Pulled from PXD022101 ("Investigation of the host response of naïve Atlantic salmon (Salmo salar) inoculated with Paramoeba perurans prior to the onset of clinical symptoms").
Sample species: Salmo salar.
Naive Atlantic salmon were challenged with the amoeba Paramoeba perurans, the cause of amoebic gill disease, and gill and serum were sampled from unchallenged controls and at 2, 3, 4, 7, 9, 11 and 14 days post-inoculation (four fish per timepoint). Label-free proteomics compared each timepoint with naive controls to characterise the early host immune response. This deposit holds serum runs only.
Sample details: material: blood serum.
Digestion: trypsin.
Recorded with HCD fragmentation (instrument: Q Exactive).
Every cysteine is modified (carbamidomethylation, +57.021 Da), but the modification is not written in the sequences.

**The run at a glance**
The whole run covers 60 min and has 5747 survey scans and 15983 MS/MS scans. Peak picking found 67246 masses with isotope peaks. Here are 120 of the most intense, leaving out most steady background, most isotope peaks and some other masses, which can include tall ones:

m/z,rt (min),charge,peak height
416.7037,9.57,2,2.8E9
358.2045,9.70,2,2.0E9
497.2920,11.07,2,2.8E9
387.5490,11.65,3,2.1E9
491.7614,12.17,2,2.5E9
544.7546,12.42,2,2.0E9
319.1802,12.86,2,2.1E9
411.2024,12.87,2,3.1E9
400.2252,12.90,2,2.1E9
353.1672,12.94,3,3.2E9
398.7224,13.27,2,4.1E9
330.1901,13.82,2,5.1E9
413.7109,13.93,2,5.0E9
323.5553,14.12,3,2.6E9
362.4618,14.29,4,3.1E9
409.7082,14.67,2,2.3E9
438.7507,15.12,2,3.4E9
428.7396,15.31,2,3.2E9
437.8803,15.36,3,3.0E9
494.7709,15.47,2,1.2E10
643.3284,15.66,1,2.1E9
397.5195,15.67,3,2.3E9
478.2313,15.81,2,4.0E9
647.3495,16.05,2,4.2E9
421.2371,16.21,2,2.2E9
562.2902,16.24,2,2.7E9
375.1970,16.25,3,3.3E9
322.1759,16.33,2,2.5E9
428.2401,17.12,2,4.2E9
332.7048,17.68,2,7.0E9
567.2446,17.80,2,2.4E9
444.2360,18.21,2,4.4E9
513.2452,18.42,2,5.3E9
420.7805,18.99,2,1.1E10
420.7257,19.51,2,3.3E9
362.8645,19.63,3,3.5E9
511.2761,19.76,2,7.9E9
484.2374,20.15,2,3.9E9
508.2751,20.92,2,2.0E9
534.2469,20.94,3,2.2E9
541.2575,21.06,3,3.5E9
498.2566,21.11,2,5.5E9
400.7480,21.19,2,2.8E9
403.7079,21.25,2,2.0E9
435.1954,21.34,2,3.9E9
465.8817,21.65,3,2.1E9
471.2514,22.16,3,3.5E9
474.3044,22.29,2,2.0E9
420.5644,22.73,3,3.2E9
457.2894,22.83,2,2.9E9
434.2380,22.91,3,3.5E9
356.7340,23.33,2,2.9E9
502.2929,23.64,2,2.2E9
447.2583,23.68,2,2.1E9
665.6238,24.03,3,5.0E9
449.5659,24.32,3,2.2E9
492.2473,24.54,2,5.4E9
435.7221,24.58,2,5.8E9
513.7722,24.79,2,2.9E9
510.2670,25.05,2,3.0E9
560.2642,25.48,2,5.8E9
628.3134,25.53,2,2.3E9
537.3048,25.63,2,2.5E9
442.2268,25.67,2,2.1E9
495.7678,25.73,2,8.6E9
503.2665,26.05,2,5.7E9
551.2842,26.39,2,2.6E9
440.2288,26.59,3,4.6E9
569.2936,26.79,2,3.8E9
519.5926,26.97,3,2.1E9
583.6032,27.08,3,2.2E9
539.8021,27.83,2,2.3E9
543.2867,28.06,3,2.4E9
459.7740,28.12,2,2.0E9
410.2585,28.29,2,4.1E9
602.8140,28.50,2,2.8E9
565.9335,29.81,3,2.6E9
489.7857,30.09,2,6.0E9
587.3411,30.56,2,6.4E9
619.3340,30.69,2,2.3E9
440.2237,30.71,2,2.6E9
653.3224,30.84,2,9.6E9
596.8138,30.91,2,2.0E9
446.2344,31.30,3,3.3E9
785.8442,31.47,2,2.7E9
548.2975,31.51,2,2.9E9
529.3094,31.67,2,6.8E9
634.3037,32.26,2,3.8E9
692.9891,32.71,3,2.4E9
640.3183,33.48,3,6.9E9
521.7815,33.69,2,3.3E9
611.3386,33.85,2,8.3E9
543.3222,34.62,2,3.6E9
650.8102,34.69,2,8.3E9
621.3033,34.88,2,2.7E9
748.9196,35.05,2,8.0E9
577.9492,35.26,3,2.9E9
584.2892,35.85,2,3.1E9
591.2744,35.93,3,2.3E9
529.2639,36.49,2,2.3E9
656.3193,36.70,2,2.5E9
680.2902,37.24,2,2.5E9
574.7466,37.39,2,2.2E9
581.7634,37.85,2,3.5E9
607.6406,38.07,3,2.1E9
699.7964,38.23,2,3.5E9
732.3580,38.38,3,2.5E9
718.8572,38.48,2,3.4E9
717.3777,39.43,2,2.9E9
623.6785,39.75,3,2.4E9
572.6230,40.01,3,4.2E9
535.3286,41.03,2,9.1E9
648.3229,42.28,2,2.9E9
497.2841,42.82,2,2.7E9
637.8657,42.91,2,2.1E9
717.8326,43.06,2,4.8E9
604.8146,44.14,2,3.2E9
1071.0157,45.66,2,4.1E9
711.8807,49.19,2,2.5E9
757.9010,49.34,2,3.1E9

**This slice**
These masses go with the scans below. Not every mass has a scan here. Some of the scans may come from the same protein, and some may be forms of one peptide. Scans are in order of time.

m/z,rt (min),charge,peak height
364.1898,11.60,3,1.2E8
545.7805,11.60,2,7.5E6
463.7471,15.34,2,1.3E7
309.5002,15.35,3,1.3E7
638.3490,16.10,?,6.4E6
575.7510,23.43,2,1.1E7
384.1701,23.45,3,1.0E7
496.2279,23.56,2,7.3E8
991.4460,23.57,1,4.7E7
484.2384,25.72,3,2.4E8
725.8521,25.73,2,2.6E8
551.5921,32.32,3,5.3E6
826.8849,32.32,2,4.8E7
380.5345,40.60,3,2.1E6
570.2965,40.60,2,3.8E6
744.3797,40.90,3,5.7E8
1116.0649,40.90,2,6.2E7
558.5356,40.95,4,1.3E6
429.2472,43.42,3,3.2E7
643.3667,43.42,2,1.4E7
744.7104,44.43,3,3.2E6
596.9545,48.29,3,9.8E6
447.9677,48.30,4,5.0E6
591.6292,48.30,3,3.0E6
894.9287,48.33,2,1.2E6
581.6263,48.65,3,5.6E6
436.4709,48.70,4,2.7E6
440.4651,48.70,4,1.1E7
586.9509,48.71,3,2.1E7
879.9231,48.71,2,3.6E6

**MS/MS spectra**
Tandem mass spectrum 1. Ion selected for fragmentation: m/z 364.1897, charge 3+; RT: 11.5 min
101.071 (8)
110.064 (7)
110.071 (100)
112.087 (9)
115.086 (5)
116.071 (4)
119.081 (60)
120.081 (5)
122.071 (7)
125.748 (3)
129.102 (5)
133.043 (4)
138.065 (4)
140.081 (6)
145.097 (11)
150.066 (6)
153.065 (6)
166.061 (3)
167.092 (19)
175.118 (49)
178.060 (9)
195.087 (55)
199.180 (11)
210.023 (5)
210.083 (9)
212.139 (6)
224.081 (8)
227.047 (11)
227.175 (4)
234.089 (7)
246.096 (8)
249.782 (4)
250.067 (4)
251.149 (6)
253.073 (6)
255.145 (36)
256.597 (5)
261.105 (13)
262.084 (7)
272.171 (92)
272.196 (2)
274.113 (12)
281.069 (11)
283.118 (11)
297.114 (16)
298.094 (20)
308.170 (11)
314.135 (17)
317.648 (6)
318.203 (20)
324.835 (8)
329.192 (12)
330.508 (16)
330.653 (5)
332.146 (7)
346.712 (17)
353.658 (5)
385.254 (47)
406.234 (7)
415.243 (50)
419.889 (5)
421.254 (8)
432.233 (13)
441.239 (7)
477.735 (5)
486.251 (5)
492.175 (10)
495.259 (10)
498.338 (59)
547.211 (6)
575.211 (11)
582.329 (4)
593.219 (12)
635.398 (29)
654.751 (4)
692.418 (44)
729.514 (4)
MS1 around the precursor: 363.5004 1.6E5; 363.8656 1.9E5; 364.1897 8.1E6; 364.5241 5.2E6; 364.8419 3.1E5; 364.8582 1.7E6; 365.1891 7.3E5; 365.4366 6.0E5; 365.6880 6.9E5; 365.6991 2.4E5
Ion assignments: 175.118 y1 +R | 272.171 y2 +P | 385.254 y3 +L | 498.338 y4 +L | 635.398 y5 +H | 318.203 y5^2 | 692.418 y6 +G | 346.712 y6^2 | 415.243 y7^2 +H | 495.259 y8^2 +C | 330.508 y8^3 | 262.084 b2 +TC | 593.219 b5 +HGH | 297.114 b5^2 | 353.658 b6^2 +L | 255.145 y2-NH3 | 575.211 b5-H2O | 234.089 a2 | 167.092 int(HG-CO) | 195.087 int(HG) | 199.180 int(LL-CO) | 227.175 int(LL) | 251.149 int(HL) | 298.094 int(CH) | 308.170 int(GHL) | 332.146 int(HGH) | 421.254 int(GHLL) | 492.175 int(CHGH) | 110.071 H immonium | 112.087 R-NH3 immonium | 133.043 C(cam) immonium
Proposed sequence: TCHGHLLPR - 0.99

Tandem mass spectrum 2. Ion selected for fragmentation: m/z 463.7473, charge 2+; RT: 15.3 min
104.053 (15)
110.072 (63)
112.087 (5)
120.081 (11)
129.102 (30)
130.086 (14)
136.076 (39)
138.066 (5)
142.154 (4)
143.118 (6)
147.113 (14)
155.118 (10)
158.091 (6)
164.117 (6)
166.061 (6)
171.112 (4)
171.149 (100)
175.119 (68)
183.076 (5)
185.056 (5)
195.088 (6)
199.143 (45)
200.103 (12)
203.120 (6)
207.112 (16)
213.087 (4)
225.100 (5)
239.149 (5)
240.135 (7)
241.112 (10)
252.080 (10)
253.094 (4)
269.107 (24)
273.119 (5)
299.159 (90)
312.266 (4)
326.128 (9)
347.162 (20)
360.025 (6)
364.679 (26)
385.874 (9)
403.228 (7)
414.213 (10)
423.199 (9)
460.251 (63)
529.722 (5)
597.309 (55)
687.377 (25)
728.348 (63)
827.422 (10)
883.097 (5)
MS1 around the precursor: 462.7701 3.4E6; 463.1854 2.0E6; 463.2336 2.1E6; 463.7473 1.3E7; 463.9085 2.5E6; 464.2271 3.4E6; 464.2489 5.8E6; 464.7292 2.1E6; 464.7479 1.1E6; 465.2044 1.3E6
Ion assignments: 175.119 y1 +R | 403.228 y3 +LD | 460.251 y4 +G | 597.309 y5 +H | 299.159 y5^2 | 728.348 y6 +M | 364.679 y6^2 | 827.422 y7 +V | 414.213 y7^2 | 199.143 b2 +VV | 158.091 y1-NH3 | 273.119 y2-NH3 | 171.149 a2 | 143.118 int(GL-CO) | 171.112 int(GL) | 195.088 int(HG) | 241.112 int(MH-CO) | 269.107 int(MH) | 326.128 int(MHG) | 423.199 int(HGLD) | 104.053 M immonium | 110.072 H immonium | 112.087 R-NH3 immonium
Proposed sequence: VVMHGLDR - 0.99

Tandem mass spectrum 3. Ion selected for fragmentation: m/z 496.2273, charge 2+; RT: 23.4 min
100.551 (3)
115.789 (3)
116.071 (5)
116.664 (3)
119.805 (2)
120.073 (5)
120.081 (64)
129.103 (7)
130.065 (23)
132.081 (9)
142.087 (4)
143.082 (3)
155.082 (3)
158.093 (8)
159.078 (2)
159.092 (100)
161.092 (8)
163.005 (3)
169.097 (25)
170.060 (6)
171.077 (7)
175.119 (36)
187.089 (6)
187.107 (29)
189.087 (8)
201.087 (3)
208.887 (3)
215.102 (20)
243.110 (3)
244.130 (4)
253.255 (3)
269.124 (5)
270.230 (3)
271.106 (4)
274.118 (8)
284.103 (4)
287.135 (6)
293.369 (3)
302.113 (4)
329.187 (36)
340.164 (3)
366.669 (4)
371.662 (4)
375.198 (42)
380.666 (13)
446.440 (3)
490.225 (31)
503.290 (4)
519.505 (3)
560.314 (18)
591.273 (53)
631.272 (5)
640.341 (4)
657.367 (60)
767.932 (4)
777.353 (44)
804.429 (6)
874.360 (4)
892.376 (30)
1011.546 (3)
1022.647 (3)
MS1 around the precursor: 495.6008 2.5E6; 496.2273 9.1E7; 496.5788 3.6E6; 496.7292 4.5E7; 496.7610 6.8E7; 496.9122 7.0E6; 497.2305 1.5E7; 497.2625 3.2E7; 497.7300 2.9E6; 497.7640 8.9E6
Ion assignments: 175.119 y1 +R | 375.198 y3 +AE | 490.225 y4 +D | 591.273 y5 +T | 777.353 y6 +W | 892.376 y7 +D | 215.102 b2 +VD | 158.093 y1-NH3 | 287.135 y2-NH3 | 380.666 y6-NH3^2 | 874.360 y7-H2O | 187.107 a2 | 201.087 int(AE) | 274.118 int(DW-CO) | 302.113 int(DW) | 159.092 W immonium
Proposed sequence: VDWTDAER - 0.99

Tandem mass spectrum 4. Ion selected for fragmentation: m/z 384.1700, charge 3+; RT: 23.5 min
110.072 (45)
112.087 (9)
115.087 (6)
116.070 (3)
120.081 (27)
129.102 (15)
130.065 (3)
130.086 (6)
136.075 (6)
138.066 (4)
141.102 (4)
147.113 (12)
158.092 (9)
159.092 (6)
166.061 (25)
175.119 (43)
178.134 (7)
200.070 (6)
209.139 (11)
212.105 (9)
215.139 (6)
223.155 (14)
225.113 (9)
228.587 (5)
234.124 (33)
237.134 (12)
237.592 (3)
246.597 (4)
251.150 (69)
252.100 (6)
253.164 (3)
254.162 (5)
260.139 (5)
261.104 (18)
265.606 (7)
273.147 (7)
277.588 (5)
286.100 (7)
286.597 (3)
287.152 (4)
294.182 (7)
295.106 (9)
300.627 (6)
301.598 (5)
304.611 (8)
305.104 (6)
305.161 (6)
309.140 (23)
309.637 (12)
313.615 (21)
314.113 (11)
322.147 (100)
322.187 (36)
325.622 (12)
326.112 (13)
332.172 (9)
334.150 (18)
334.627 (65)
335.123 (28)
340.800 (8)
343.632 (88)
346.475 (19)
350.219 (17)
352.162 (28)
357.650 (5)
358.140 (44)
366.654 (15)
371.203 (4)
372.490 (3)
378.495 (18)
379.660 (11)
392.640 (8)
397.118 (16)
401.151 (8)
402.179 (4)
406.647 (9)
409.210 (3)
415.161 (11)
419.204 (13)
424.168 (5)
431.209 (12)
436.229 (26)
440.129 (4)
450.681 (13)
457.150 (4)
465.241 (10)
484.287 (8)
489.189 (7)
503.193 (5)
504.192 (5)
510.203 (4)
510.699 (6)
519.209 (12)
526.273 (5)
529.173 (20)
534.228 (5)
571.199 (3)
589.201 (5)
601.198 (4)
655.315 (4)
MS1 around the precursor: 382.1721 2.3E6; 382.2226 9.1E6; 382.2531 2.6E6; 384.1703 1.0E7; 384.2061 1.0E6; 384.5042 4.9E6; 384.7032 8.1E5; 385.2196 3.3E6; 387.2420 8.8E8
Ion assignments: 175.119 y1 +R | 322.187 y2 +F | 436.229 y3 +N | 589.201 y4 +D(+37.95) | 295.106 y4^2 | 343.632 y5^2 +P | 450.681 y7^2 +VD | 519.209 y8^2 +H | 346.475 y8^3 | 251.150 b2 +LH | 350.219 b3 +V | 465.241 b4 +D | 358.140 b6^2 +PD(+37.95) | 415.161 b7^2 +N | 158.092 y1-NH3 | 305.161 y2-NH3 | 419.204 y3-NH3 | 571.199 y4-H2O | 286.100 y4-H2O^2 | 334.627 y5-H2O^2 | 510.203 y8-H2O^2 | 510.699 y8-NH3^2 | 406.647 b7-NH3^2 | 223.155 a2 | 378.495 precursor-NH3^3 | 209.139 int(HV-CO) | 237.134 int(HV) | 352.162 int(HVD) | 110.072 H immonium | 112.087 R-NH3 immonium | 120.081 F immonium
Proposed sequence: LHVDPDNFR, carrying a calcium ion in place of two protons (+37.947 Da) at an undetermined site - 0.90

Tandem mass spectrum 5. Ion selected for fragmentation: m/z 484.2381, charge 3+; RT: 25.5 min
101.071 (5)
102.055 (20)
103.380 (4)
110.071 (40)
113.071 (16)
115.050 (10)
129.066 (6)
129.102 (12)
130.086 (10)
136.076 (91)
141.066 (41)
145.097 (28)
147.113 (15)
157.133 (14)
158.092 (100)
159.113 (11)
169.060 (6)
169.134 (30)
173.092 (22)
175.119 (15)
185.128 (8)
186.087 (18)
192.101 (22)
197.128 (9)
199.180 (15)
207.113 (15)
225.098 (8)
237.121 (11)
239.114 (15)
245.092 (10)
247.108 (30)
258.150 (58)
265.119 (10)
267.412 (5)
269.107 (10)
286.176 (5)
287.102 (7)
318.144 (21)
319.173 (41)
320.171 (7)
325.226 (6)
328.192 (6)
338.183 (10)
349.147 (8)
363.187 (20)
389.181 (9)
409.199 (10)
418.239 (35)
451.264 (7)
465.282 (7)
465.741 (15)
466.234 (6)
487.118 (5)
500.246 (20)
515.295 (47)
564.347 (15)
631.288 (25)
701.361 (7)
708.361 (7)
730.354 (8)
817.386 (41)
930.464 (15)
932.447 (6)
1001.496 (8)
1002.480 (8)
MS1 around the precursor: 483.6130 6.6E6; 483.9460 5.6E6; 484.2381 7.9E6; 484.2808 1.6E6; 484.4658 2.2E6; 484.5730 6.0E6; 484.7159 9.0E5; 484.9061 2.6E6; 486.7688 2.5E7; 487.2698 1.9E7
Ion assignments: 147.113 y1 +K | 363.187 y3 +SE | 500.246 y4 +H | 631.288 y5 +M | 730.354 y6 +V | 817.386 y7 +S | 409.199 y7^2 | 930.464 y8 +L | 465.741 y8^2 | 1001.496 y9 +A | 186.087 b2 +NA | 349.147 b3 +Y | 129.102 y1-H2O | 130.086 y1-NH3 | 173.092 y3-H2O^2 | 169.060 b2-NH3 | 158.092 a2 | 157.133 int(AL-CO) | 185.128 int(AL) | 225.098 int(HS) | 237.121 int(YT-CO) | 247.108 int(YT-H2O) | 265.119 int(YT) | 269.107 int(MH) | 286.176 int(TAL) | 102.055 E immonium | 110.071 H immonium | 136.076 Y immonium
Proposed sequence: NAYTALSVMHSEK - 0.99
Probable second peptide in the scan: LITHVLAGEPVGSR, 3+, precursor 483.61. Ions: 175.119 y1 | 319.173 y3 | 418.239 y4 | 465.282 b4 | 515.295 y5 | 564.347 b5 | 701.361 y7

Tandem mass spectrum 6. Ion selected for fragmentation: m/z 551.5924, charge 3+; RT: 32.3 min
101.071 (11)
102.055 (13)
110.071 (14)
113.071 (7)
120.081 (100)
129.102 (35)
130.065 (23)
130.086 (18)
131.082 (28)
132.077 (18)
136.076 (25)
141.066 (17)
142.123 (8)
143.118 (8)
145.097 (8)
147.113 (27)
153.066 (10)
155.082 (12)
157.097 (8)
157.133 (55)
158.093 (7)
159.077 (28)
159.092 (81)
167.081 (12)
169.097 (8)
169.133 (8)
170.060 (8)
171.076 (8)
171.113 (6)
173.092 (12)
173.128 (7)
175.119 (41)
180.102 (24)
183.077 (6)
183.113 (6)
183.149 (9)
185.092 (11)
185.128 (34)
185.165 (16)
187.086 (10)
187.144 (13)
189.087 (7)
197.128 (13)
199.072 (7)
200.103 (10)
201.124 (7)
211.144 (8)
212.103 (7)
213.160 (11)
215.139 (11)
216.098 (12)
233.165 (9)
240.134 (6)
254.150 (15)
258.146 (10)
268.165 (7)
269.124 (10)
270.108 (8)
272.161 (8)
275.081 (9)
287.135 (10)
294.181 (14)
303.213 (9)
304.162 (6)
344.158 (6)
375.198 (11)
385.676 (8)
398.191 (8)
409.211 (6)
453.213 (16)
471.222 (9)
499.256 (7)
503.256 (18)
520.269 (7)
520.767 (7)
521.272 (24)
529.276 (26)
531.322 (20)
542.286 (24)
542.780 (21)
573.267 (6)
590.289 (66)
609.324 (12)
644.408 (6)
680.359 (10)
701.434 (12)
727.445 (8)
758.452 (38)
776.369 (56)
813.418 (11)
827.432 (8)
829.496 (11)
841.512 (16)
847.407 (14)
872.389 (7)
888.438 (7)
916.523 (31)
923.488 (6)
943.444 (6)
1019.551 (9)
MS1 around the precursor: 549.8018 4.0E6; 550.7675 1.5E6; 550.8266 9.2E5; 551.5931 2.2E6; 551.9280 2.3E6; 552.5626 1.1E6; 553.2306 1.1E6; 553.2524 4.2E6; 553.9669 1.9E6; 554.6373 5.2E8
Ion assignments: 175.119 y1 +R | 304.162 y2 +E | 375.198 y3 +A | 503.256 y4 +Q | 590.289 y5 +S | 776.369 y6 +W | 847.407 y7 +A | 200.103 b2 +QA | 287.135 b3 +S | 471.222 b5 +PS | 158.093 y1-NH3 | 573.267 y5-NH3 | 183.077 b2-NH3 | 269.124 b3-H2O | 270.108 b3-NH3 | 453.213 b5-H2O | 101.071 a1 | 102.055 E immonium | 120.081 F immonium | 159.092 W immonium
Proposed sequence: QASPSFSTAWSQAER - 0.99

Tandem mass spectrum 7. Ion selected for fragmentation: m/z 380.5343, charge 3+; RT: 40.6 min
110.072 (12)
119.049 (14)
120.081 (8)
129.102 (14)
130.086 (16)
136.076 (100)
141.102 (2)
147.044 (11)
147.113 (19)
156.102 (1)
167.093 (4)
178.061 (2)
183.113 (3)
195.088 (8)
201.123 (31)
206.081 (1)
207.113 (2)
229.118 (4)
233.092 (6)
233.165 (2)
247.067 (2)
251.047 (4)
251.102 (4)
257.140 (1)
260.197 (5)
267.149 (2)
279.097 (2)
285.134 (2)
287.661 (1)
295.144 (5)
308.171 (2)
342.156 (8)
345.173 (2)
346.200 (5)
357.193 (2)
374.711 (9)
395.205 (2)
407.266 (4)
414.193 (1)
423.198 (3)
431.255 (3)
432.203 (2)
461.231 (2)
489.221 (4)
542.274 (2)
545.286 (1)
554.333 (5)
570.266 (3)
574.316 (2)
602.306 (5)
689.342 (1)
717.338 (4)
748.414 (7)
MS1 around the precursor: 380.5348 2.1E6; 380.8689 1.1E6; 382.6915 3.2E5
Ion assignments: 147.113 y1 +K | 260.197 y2 +I | 407.266 y3 +F | 554.333 y4 +F | 346.200 y5^2 +H | 748.414 y6 +G | 374.711 y6^2 | 431.255 y7^2 +L | 279.097 b2 +YD | 129.102 y1-H2O | 130.086 y1-NH3 | 251.102 a2 | 167.093 int(GH-CO) | 195.088 int(GH) | 201.123 int(DL-CO) | 229.118 int(DL) | 257.140 int(HF-CO) | 267.149 int(FF-CO) | 285.134 int(HF) | 295.144 int(FF) | 308.171 int(LGH) | 342.156 int(GHF) | 423.198 int(DLGH) | 432.203 int(HFF) | 545.286 int(HFFI) | 110.072 H immonium | 120.081 F immonium | 136.076 Y immonium
Proposed sequence: YDLGHFFIK - 0.99

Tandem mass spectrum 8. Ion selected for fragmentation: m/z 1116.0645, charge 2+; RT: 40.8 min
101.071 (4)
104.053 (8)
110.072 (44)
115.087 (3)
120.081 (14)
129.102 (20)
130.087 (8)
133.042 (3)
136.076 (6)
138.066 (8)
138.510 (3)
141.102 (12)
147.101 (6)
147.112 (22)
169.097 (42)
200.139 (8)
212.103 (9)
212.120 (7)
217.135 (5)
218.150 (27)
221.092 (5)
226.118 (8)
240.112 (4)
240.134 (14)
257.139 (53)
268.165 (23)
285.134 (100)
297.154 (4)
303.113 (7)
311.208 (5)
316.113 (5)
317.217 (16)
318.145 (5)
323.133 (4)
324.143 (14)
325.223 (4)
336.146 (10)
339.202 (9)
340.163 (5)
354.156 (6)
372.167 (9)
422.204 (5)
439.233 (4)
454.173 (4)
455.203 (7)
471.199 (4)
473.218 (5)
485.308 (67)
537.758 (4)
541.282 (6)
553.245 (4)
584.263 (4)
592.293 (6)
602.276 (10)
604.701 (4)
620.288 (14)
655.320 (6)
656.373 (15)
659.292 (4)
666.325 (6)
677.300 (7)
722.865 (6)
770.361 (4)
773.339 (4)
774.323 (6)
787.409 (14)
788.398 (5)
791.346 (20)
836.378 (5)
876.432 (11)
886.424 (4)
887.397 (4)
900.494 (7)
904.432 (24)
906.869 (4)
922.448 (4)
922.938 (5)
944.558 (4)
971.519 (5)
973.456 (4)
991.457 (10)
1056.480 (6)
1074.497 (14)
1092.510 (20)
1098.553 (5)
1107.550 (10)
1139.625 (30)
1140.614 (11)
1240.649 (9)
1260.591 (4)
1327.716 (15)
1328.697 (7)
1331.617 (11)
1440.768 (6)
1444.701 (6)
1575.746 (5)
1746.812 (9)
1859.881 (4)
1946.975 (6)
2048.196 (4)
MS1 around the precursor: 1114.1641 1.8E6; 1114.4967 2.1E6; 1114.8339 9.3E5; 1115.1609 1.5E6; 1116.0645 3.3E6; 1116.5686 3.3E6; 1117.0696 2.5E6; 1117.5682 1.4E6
Ion assignments: 147.112 y1 +K | 218.150 y2 +A | 317.217 y3 +V | 485.308 y5 +PA | 656.373 y7 +GN | 787.409 y8 +M | 900.494 y9 +I | 971.519 y10 +A | 1139.625 y12 +PA | 1240.649 y13 +T | 1327.716 y14 +S | 1440.768 y15 +L | 1946.975 y20 | 285.134 b2 +HF | 372.167 b3 +S | 473.218 b4 +T | 620.288 b5 +F | 677.300 b6 +G | 791.346 b7 +N | 904.432 b8 +L | 991.457 b9 +S | 1092.510 b10 +T | 1260.591 b12 +PA | 1331.617 b13 +A | 666.325 b13^2 | 1444.701 b14 +I | 722.865 b14^2 | 1575.746 b15 +M | 788.398 b15^2 | 1746.812 b17 +GN | 922.448 b18^2 +P | 129.102 y1-H2O | 130.087 y1-NH3 | 200.139 y2-H2O | 354.156 b3-H2O | 455.203 b4-H2O | 602.276 b5-H2O | 659.292 b6-H2O | 773.339 b7-H2O | 774.323 b7-NH3 | 886.424 b8-H2O | 887.397 b8-NH3 | 973.456 b9-H2O | 1074.497 b10-H2O | 257.139 a2 | 876.432 a8 | 1107.550 precursor-NH3^2 | 141.102 int(PA-CO) | 169.097 int(PA) | 212.103 int(NP) | 240.134 int(PAA) | 268.165 int(PAV) | 303.113 int(MGN) | 339.202 int(PAVA) | 340.163 int(GNPA) | 541.282 int(PAAIMG) | 104.053 M immonium | 110.072 H immonium | 120.081 F immonium
Proposed sequence: HFSTFGNLSTPAAIMGNPAVAK - 0.99

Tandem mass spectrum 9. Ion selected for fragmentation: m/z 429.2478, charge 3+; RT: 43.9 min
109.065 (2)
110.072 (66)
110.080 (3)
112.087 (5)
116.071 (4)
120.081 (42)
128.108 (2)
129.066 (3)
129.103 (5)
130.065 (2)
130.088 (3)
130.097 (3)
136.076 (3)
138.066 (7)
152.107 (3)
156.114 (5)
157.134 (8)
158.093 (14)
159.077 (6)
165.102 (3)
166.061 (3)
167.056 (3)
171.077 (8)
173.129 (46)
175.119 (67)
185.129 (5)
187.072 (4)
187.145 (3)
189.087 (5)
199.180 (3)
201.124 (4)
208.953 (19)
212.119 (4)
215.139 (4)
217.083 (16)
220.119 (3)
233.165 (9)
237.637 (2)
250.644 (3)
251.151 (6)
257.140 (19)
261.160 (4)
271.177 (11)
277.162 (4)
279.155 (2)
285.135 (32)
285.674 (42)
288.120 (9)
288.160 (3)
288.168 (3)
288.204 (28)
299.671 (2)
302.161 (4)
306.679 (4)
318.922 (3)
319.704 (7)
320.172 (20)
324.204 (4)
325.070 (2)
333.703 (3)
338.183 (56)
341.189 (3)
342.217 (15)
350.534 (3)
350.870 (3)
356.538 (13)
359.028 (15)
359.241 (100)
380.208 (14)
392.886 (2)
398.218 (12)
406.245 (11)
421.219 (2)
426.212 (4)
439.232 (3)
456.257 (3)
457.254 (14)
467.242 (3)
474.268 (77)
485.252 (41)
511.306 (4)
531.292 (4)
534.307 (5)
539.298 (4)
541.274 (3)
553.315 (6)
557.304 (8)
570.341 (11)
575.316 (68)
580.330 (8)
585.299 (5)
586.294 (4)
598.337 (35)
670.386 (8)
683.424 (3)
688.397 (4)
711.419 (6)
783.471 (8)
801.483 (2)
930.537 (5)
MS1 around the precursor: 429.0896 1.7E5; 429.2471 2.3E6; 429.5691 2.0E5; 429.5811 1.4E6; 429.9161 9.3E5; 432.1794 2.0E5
Ion assignments: 175.119 y1 +R | 288.204 y2 +L | 359.241 y3 +A | 474.268 y4 +D | 237.637 y4^2 | 575.316 y5 +T | 288.160 y5^2 | 688.397 y6 +L | 801.483 y7 +L | 201.124 b2 +SL | 338.183 b3 +H | 485.252 b4 +F | 598.337 b5 +L | 299.671 b5^2 | 711.419 b6 +L | 158.093 y1-NH3 | 271.177 y2-NH3 | 342.217 y3-NH3 | 456.257 y4-H2O | 557.304 y5-H2O | 279.155 y5-H2O^2 | 670.386 y6-H2O | 783.471 y7-H2O | 930.537 y8-H2O | 534.307 y9-H2O^2 | 320.172 b3-H2O | 467.242 b4-H2O | 580.330 b5-H2O | 173.129 a2 | 457.254 a4 | 570.341 a5 | 683.424 a6 | 157.134 int(AL-CO) | 159.077 int(DA-CO) | 185.129 int(AL) | 187.072 int(DA) | 187.145 int(LT-CO) | 189.087 int(TD-CO) | 215.139 int(LT) | 217.083 int(TD) | 233.165 int(FL-CO) | 251.151 int(LH) | 257.140 int(HF-CO) | 261.160 int(FL) | 285.135 int(HF) | 288.120 int(TDA) | 398.218 int(LHF) | 511.306 int(LHFL) | 110.072 H immonium | 112.087 R-NH3 immonium | 120.081 F immonium
Proposed sequence: SLHFLLTDALR - 0.99

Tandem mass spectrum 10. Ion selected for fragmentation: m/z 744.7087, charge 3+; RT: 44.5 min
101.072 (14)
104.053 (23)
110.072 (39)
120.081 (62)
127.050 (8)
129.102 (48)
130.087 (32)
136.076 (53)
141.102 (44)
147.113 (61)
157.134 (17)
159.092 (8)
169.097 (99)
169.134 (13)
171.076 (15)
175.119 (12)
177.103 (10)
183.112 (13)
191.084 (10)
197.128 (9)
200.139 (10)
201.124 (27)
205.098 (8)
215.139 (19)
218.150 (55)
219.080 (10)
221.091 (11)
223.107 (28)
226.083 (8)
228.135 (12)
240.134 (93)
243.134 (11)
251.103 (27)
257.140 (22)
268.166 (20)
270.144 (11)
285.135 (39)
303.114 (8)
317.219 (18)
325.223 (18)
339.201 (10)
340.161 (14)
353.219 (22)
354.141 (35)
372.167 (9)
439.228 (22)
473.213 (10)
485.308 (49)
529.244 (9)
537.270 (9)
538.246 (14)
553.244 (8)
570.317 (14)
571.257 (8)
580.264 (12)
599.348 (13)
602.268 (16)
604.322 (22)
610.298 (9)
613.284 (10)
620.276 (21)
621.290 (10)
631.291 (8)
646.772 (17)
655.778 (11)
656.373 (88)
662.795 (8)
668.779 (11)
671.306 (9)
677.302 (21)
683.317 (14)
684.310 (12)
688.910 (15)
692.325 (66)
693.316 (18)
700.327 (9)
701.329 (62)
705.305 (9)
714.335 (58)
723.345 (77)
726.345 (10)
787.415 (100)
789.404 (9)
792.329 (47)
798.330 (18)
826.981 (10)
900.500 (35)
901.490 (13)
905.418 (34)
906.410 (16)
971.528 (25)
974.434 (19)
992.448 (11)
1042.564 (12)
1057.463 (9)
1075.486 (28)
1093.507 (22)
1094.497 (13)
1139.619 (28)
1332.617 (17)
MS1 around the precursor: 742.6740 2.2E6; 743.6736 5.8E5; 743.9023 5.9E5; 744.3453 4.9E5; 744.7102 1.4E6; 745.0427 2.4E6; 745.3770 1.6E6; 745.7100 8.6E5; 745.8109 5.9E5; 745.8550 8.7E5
Relative to scan 8, the neutral mass is about 0.99 Da heavier. The peaks in common include scan 8's y2, y3, y5, y7, y8, y9, y10 and y12. Shifted by that mass: that scan's b7 to 792.329, b8 to 905.418, b9 to 992.448, b10 to 1093.507, b13 to 1332.617.
Ion assignments: 147.113 y1 +K | 218.150 y2 +A | 317.219 y3 +V | 485.308 y5 +PA | 599.348 y6 +N | 656.373 y7 +G | 787.415 y8 +M | 900.500 y9 +I | 971.528 y10 +A | 1042.564 y11 +A | 1139.619 y12 +P | 570.317 y12^2 | 285.135 b2 +HF | 372.167 b3 +S | 473.213 b4 +T | 620.276 b5 +F | 677.302 b6 +G | 792.329 b7 +N(+0.98) | 905.418 b8 +L | 992.448 b9 +S | 1093.507 b10 +T | 631.291 b12^2 +PA | 1332.617 b13 +A | 723.345 b14^2 +I | 129.102 y1-H2O | 130.087 y1-NH3 | 200.139 y2-H2O | 201.124 y2-NH3 | 602.268 b5-H2O | 974.434 b9-H2O | 1075.486 b10-H2O | 538.246 b10-H2O^2 | 257.140 a2 | 141.102 int(PA-CO) | 169.097 int(PA) | 177.103 int(FG-CO) | 205.098 int(FG) | 240.134 int(PAA) | 268.166 int(PAV) | 270.144 int(TPA) | 303.114 int(MGN) | 339.201 int(PAVA) | 340.161 int(GNPA) | 353.219 int(PAAI) | 104.053 M immonium | 110.072 H immonium | 120.081 F immonium
Proposed sequence: HFSTFGN(+0.98)LSTPAAIMGNPAVAK - 0.99

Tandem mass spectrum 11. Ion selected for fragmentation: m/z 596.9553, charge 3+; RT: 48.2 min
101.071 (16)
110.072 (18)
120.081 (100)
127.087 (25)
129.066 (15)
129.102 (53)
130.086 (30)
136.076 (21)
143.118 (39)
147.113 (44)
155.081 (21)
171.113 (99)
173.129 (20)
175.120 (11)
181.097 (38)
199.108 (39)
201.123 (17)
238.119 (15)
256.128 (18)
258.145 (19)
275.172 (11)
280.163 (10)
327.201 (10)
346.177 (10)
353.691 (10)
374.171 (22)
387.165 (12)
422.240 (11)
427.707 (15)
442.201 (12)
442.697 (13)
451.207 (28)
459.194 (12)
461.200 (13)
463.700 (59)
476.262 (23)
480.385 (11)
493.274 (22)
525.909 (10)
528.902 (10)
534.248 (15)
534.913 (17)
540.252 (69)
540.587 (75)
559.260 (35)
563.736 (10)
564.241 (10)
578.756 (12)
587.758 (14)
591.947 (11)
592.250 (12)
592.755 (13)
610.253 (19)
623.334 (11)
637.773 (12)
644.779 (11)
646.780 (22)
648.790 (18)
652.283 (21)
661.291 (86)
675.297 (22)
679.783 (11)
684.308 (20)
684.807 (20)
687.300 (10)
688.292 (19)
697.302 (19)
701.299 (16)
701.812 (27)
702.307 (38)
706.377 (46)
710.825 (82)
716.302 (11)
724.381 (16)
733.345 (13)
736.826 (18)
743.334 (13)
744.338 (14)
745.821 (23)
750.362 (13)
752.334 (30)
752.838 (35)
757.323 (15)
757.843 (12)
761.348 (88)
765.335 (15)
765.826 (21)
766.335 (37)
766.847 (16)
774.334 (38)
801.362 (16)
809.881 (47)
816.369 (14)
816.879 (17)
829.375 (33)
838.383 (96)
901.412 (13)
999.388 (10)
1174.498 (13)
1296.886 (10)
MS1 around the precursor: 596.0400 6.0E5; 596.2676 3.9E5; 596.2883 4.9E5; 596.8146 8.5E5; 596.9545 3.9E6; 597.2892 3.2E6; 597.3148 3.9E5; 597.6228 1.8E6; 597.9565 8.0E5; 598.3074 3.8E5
Ion assignments: 147.113 y1 +K | 275.172 y2 +Q | 422.240 y3 +F | 493.274 y4 +A | 901.412 y7 +IQE(+37.96) | 451.207 y7^2 | 1174.498 y10 +SAD | 587.758 y10^2 | 661.291 y11^2 +F | 710.825 y12^2 +V | 761.348 y13^2 +T | 809.881 y14^2 +P | 540.252 y14^3 | 838.383 y15^2 +G | 559.260 y15^3 | 171.113 b2 +LG | 129.102 y1-H2O | 130.086 y1-NH3 | 258.145 y2-NH3 | 442.201 y7-H2O^2 | 442.697 y7-NH3^2 | 578.756 y10-H2O^2 | 652.283 y11-H2O^2 | 701.812 y12-H2O^2 | 702.307 y12-NH3^2 | 752.334 y13-H2O^2 | 752.838 y13-NH3^2 | 801.362 y14-NH3^2 | 829.375 y15-H2O^2 | 143.118 a2 | 127.087 int(GP-CO) | 155.081 int(GP) | 173.129 int(TV-CO) | 181.097 int(PT-H2O) | 199.108 int(PT) | 201.123 int(TV) | 238.119 int(GPT-H2O) | 256.128 int(GPT) | 101.071 Q immonium | 120.081 F immonium | 540.587 y14^3 iso1
Proposed sequence: LGPTVFSADIQEAFQK plus a potassium ion in place of a proton (+37.956 Da), site not determined - 0.90

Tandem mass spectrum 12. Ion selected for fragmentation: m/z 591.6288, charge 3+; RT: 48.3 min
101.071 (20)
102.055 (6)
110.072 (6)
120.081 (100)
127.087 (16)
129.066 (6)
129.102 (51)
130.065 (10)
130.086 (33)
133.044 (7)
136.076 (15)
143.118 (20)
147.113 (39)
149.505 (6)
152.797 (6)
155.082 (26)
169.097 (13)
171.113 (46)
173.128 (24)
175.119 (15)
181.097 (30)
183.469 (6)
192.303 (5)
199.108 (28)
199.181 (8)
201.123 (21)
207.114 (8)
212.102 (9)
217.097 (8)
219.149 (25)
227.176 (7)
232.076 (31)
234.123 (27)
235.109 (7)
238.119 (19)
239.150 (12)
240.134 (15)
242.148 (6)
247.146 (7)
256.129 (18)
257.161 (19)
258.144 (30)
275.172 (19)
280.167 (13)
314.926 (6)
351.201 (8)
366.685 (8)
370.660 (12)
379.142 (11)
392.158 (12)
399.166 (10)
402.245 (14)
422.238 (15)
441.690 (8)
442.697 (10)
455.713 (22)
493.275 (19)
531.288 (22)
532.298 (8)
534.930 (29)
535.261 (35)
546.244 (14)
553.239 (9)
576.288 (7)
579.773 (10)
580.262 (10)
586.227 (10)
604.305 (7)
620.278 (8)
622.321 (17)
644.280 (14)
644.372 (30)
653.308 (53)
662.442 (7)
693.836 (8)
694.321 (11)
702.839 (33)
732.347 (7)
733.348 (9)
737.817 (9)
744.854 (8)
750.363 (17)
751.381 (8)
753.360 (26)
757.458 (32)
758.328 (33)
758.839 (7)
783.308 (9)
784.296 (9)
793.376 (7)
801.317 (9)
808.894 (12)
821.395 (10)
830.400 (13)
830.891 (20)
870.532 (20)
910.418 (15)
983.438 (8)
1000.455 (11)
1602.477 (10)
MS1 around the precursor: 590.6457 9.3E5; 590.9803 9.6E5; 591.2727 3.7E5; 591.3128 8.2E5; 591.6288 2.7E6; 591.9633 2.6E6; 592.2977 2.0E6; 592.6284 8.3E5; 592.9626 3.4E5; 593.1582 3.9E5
Against scan 11, the neutral mass is about 15.98 Da lighter. Shared peaks include that scan's b2, y1, y2, y3 and y4. Shifted by that mass, divided by the ion's charge: scan 11's y10^2 to 579.773, y11^2 to 653.308, y12^2 to 702.839, y13^2 to 753.360, y14^3 to 534.930.
Ion assignments: 147.113 y1 +K | 275.172 y2 +Q | 422.238 y3 +F | 493.275 y4 +A | 247.146 y4^2 | 622.321 y5 +E | 1000.455 y8 +D(+21.98)IQ | 579.773 y10^2 +SA | 653.308 y11^2 +F | 702.839 y12^2 +V | 753.360 y13^2 +T | 534.930 y14^3 +P | 830.400 y15^2 +G | 171.113 b2 +LG | 910.418 b9 | 129.102 y1-H2O | 130.086 y1-NH3 | 257.161 y2-H2O | 258.144 y2-NH3 | 604.305 y5-H2O | 733.348 y6-NH3 | 366.685 y6-H2O^2 | 983.438 y8-NH3 | 693.836 y12-H2O^2 | 694.321 y12-NH3^2 | 744.854 y13-NH3^2 | 793.376 y14-NH3^2 | 821.395 y15-H2O^2 | 351.201 b4-H2O | 143.118 a2 | 238.119 int(GPT-H2O) | 256.129 int(GPT) | 101.071 Q immonium | 102.055 E immonium | 120.081 F immonium | 535.261 y14^3 iso1
Proposed sequence: LGPTVFSADIQEAFQK plus a sodium ion in place of a proton (+21.982 Da), site not determined - 0.90

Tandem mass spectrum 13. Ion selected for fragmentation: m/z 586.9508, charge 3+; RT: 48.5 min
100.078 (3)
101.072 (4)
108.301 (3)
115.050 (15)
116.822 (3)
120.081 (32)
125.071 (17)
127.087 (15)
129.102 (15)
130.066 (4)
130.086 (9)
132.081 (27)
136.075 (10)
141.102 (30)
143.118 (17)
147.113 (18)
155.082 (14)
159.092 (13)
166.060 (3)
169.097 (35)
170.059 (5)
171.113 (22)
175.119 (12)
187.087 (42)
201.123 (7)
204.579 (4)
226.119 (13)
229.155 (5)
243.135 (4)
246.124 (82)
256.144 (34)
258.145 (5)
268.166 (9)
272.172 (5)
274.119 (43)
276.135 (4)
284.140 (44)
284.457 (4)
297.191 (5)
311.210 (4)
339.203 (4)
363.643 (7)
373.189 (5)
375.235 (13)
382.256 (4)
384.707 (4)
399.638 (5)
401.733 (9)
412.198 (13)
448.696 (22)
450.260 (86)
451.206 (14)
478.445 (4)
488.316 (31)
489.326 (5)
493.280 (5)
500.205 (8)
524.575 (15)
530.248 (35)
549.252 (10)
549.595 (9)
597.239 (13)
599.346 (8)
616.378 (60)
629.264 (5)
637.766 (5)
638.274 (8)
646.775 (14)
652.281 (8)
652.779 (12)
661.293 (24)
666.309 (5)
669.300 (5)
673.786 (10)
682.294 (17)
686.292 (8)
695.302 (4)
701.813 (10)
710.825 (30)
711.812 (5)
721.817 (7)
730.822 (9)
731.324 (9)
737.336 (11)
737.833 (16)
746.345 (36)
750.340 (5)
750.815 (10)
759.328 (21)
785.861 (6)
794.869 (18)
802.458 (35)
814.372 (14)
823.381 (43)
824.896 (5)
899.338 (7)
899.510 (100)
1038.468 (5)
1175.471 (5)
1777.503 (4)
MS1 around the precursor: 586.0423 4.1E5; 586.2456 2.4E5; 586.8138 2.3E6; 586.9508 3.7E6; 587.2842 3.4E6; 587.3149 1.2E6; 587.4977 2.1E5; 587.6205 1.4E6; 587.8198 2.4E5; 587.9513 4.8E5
Ion assignments: 147.113 y1 +K | 493.280 y4 +AFQ | 451.206 y7^2 +IQE(+37.95) | 661.293 y11^2 | 710.825 y12^2 +V | 746.345 y13^2 +A | 794.869 y14^2 +P | 530.248 y14^3 | 823.381 y15^2 +G | 171.113 b2 +LG | 268.166 b3 +P | 339.203 b4 +A | 129.102 y1-H2O | 130.086 y1-NH3 | 258.145 y2-NH3 | 500.205 y8-NH3^2 | 652.281 y11-H2O^2 | 652.779 y11-NH3^2 | 701.813 y12-H2O^2 | 737.336 y13-H2O^2 | 737.833 y13-NH3^2 | 785.861 y14-H2O^2 | 814.372 y15-H2O^2 | 143.118 a2 | 311.210 a4 | 226.119 int(GPA) | 101.072 Q immonium | 120.081 F immonium
Proposed sequence: LGPAVFSADIQEAFQK + a calcium ion in place of two protons (+37.947 Da) (site open) - 0.90

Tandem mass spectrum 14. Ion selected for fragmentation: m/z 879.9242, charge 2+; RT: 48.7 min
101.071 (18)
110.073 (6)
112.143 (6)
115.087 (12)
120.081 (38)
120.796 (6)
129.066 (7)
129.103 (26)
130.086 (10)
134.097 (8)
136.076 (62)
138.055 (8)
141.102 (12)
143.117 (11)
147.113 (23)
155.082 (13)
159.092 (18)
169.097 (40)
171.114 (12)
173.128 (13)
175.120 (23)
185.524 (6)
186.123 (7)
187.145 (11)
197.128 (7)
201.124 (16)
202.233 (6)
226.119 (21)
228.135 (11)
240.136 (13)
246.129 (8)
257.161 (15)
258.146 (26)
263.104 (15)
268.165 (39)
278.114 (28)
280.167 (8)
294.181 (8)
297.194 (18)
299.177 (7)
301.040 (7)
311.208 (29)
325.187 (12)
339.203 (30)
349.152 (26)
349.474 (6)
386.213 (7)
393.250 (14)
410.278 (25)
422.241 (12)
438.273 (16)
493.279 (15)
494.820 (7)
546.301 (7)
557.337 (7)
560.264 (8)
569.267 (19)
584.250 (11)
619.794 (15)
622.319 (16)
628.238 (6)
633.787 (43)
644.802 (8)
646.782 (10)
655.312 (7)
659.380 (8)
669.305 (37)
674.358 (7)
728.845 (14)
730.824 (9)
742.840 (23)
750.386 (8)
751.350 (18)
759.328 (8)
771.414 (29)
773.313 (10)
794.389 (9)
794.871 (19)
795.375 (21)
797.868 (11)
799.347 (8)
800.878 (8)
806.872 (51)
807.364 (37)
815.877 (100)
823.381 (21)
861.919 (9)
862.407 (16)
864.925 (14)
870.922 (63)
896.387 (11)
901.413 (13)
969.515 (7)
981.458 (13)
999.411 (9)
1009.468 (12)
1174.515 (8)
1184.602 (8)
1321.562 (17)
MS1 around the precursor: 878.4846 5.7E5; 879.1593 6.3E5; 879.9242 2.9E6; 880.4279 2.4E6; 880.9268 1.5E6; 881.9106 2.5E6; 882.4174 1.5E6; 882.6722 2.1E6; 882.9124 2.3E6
The same neutral mass as scan 13, in a different charge state and at about the same time. A modification may sit on another residue here, which would move the fragments between the two sites. Shared peaks include scan 13's b2, b3, b4, y1, y4, y14^2 and y15^2.
Ion assignments: 147.113 y1 +K | 422.241 y3 +FQ | 493.279 y4 +A | 622.319 y5 +E | 750.386 y6 +Q | 1174.515 y10 | 1321.562 y11 +F | 794.871 y14^2 +PAV | 823.381 y15^2 +G | 171.114 b2 +LG | 268.165 b3 +P | 339.203 b4 +A | 438.273 b5 +V | 896.387 b9 | 1009.468 b10 +I | 129.103 y1-H2O | 130.086 y1-NH3 | 257.161 y2-H2O | 258.146 y2-NH3 | 999.411 y8-NH3 | 143.117 a2 | 311.208 a4 | 410.278 a5 | 870.922 precursor-H2O^2 | 226.119 int(GPA) | 325.187 int(GPAV) | 101.071 Q immonium | 120.081 F immonium | 795.375 y14^2 iso1
Proposed sequence: LGPAVFSADIQEAFQK, carrying a potassium ion in place of a proton (+37.956 Da) at an undetermined site - 0.90

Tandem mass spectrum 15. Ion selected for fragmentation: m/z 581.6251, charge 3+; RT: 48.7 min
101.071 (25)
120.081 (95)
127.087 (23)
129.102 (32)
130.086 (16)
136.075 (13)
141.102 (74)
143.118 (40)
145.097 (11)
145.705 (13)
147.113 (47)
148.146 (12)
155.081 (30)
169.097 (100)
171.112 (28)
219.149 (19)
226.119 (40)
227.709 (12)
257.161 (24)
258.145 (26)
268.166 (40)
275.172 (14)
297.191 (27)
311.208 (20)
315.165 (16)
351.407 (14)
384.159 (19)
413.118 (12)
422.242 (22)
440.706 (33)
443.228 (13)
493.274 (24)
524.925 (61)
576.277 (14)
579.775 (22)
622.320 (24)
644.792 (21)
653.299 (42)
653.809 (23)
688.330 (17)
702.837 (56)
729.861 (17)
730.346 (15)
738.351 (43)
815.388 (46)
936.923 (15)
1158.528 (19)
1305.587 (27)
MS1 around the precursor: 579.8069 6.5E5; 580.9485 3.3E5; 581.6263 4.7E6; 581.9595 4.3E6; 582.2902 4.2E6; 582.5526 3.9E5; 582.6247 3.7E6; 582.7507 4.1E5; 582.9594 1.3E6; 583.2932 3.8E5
Against scan 13, this peptide measures about 15.98 Da lighter. Recurring here: that scan's b2, b3, y1 and y4. Shifted by that mass, divided by the ion's charge: scan 13's y11^2 to 653.299, y12^2 to 702.837, y13^2 to 738.351, y14^3 to 524.925, y15^2 to 815.388.
Ion assignments: 147.113 y1 +K | 275.172 y2 +Q | 422.242 y3 +F | 493.274 y4 +A | 622.320 y5 +E | 1158.528 y10 | 579.775 y10^2 | 1305.587 y11 +F | 653.299 y11^2 | 702.837 y12^2 +V | 738.351 y13^2 +A | 524.925 y14^3 +P | 815.388 y15^2 +G | 171.112 b2 +LG | 268.166 b3 +P | 129.102 y1-H2O | 130.086 y1-NH3 | 257.161 y2-H2O | 258.145 y2-NH3 | 644.792 y11-NH3^2 | 729.861 y13-NH3^2 | 143.118 a2 | 127.087 int(GP-CO) | 141.102 int(PA-CO) | 155.081 int(GP) | 169.097 int(PA) | 226.119 int(GPA) | 101.071 Q immonium | 120.081 F immonium
Proposed sequence: LGPAVFSADIQEAFQK with a sodium ion in place of a proton (+21.982 Da); the site is not settled - 0.90

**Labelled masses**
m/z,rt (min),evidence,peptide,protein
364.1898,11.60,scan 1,TCHGHLLPR,NAD(P)(+)--arginine ADP-ribosyltransferase (A0A1S3RFN6)
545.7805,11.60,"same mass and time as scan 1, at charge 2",TCHGHLLPR,NAD(P)(+)--arginine ADP-ribosyltransferase (A0A1S3RFN6)
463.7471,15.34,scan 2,VVMHGLDR,a variant or close relative of hbb
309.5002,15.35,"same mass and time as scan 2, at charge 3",VVMHGLDR,a variant or close relative of hbb
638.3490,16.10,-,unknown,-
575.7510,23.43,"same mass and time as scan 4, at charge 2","LHVDPDNFR, carrying a calcium ion in place of two protons (+37.947 Da) at an undetermined site",hbb (or a close relative)
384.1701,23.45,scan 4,"LHVDPDNFR, carrying a calcium ion in place of two protons (+37.947 Da) at an undetermined site",hbb (or a close relative)
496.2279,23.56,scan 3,VDWTDAER,hbb (or a close relative)
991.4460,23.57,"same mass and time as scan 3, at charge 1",VDWTDAER,hbb (or a close relative)
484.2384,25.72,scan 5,NAYTALSVMHSEK,hbb (or a close relative)
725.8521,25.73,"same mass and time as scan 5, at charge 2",NAYTALSVMHSEK,hbb (or a close relative)
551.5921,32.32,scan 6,QASPSFSTAWSQAER,NAD(P)(+)--arginine ADP-ribosyltransferase (A0A1S3RFN6)
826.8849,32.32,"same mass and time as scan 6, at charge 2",QASPSFSTAWSQAER,NAD(P)(+)--arginine ADP-ribosyltransferase (A0A1S3RFN6)
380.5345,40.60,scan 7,YDLGHFFIK,BLVRB
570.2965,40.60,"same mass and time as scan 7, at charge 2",YDLGHFFIK,BLVRB
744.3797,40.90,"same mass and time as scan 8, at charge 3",HFSTFGNLSTPAAIMGNPAVAK,hbb (or a close relative)
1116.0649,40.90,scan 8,HFSTFGNLSTPAAIMGNPAVAK,hbb (or a close relative)
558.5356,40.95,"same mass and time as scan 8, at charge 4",HFSTFGNLSTPAAIMGNPAVAK,hbb (or a close relative)
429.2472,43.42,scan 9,SLHFLLTDALR,NAD(P)(+)--arginine ADP-ribosyltransferase (A0A1S3RFN6)
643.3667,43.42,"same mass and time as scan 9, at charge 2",SLHFLLTDALR,NAD(P)(+)--arginine ADP-ribosyltransferase (A0A1S3RFN6)
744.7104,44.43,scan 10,HFSTFGN(+0.98)LSTPAAIMGNPAVAK,hbb (or a close relative)
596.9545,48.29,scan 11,LGPTVFSADIQEAFQK with a potassium ion in place of a proton (+37.956 Da) (unlocalised),hbb (or a close relative)
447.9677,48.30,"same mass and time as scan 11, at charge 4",LGPTVFSADIQEAFQK with a potassium ion in place of a proton (+37.956 Da) (unlocalised),hbb (or a close relative)
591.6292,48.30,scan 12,"LGPTVFSADIQEAFQK, carrying a sodium ion in place of a proton (+21.982 Da) at an undetermined site",hbb (or a close relative)
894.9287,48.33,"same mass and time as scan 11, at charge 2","LGPTVFSADIQEAFQK plus a potassium ion in place of a proton (+37.956 Da), site not determined",hbb (or a close relative)
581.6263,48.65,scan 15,"LGPAVFSADIQEAFQK and a sodium ion in place of a proton (+21.982 Da), position not fixed by the fragments",a variant or close relative of hbb
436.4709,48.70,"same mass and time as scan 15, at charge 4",LGPAVFSADIQEAFQK + a sodium ion in place of a proton (+21.982 Da) (site open),a variant or close relative of hbb
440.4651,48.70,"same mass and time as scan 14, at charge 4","LGPAVFSADIQEAFQK, carrying a potassium ion in place of a proton (+37.956 Da) at an undetermined site",a variant or close relative of hbb
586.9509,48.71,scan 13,"LGPAVFSADIQEAFQK and a calcium ion in place of two protons (+37.947 Da), position not fixed by the fragments",a variant or close relative of hbb
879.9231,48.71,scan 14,"LGPAVFSADIQEAFQK plus a potassium ion in place of a proton (+37.956 Da), site not determined",a variant or close relative of hbb

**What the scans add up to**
- Scans 1, 6 and 9: 3 peptides of NAD(P)(+)--arginine ADP-ribosyltransferase (LOC106602776, A0A1S3RFN6). These scans cover residues 65-79, 132-142 and 203-211 of its 272 residues.
- Scans 2, 3, 4, 5, 8, 10, 11, 12, 13, 14 and 15: 7 peptides of Hemoglobin subunit beta (hbb, Q91473) or of its close relatives.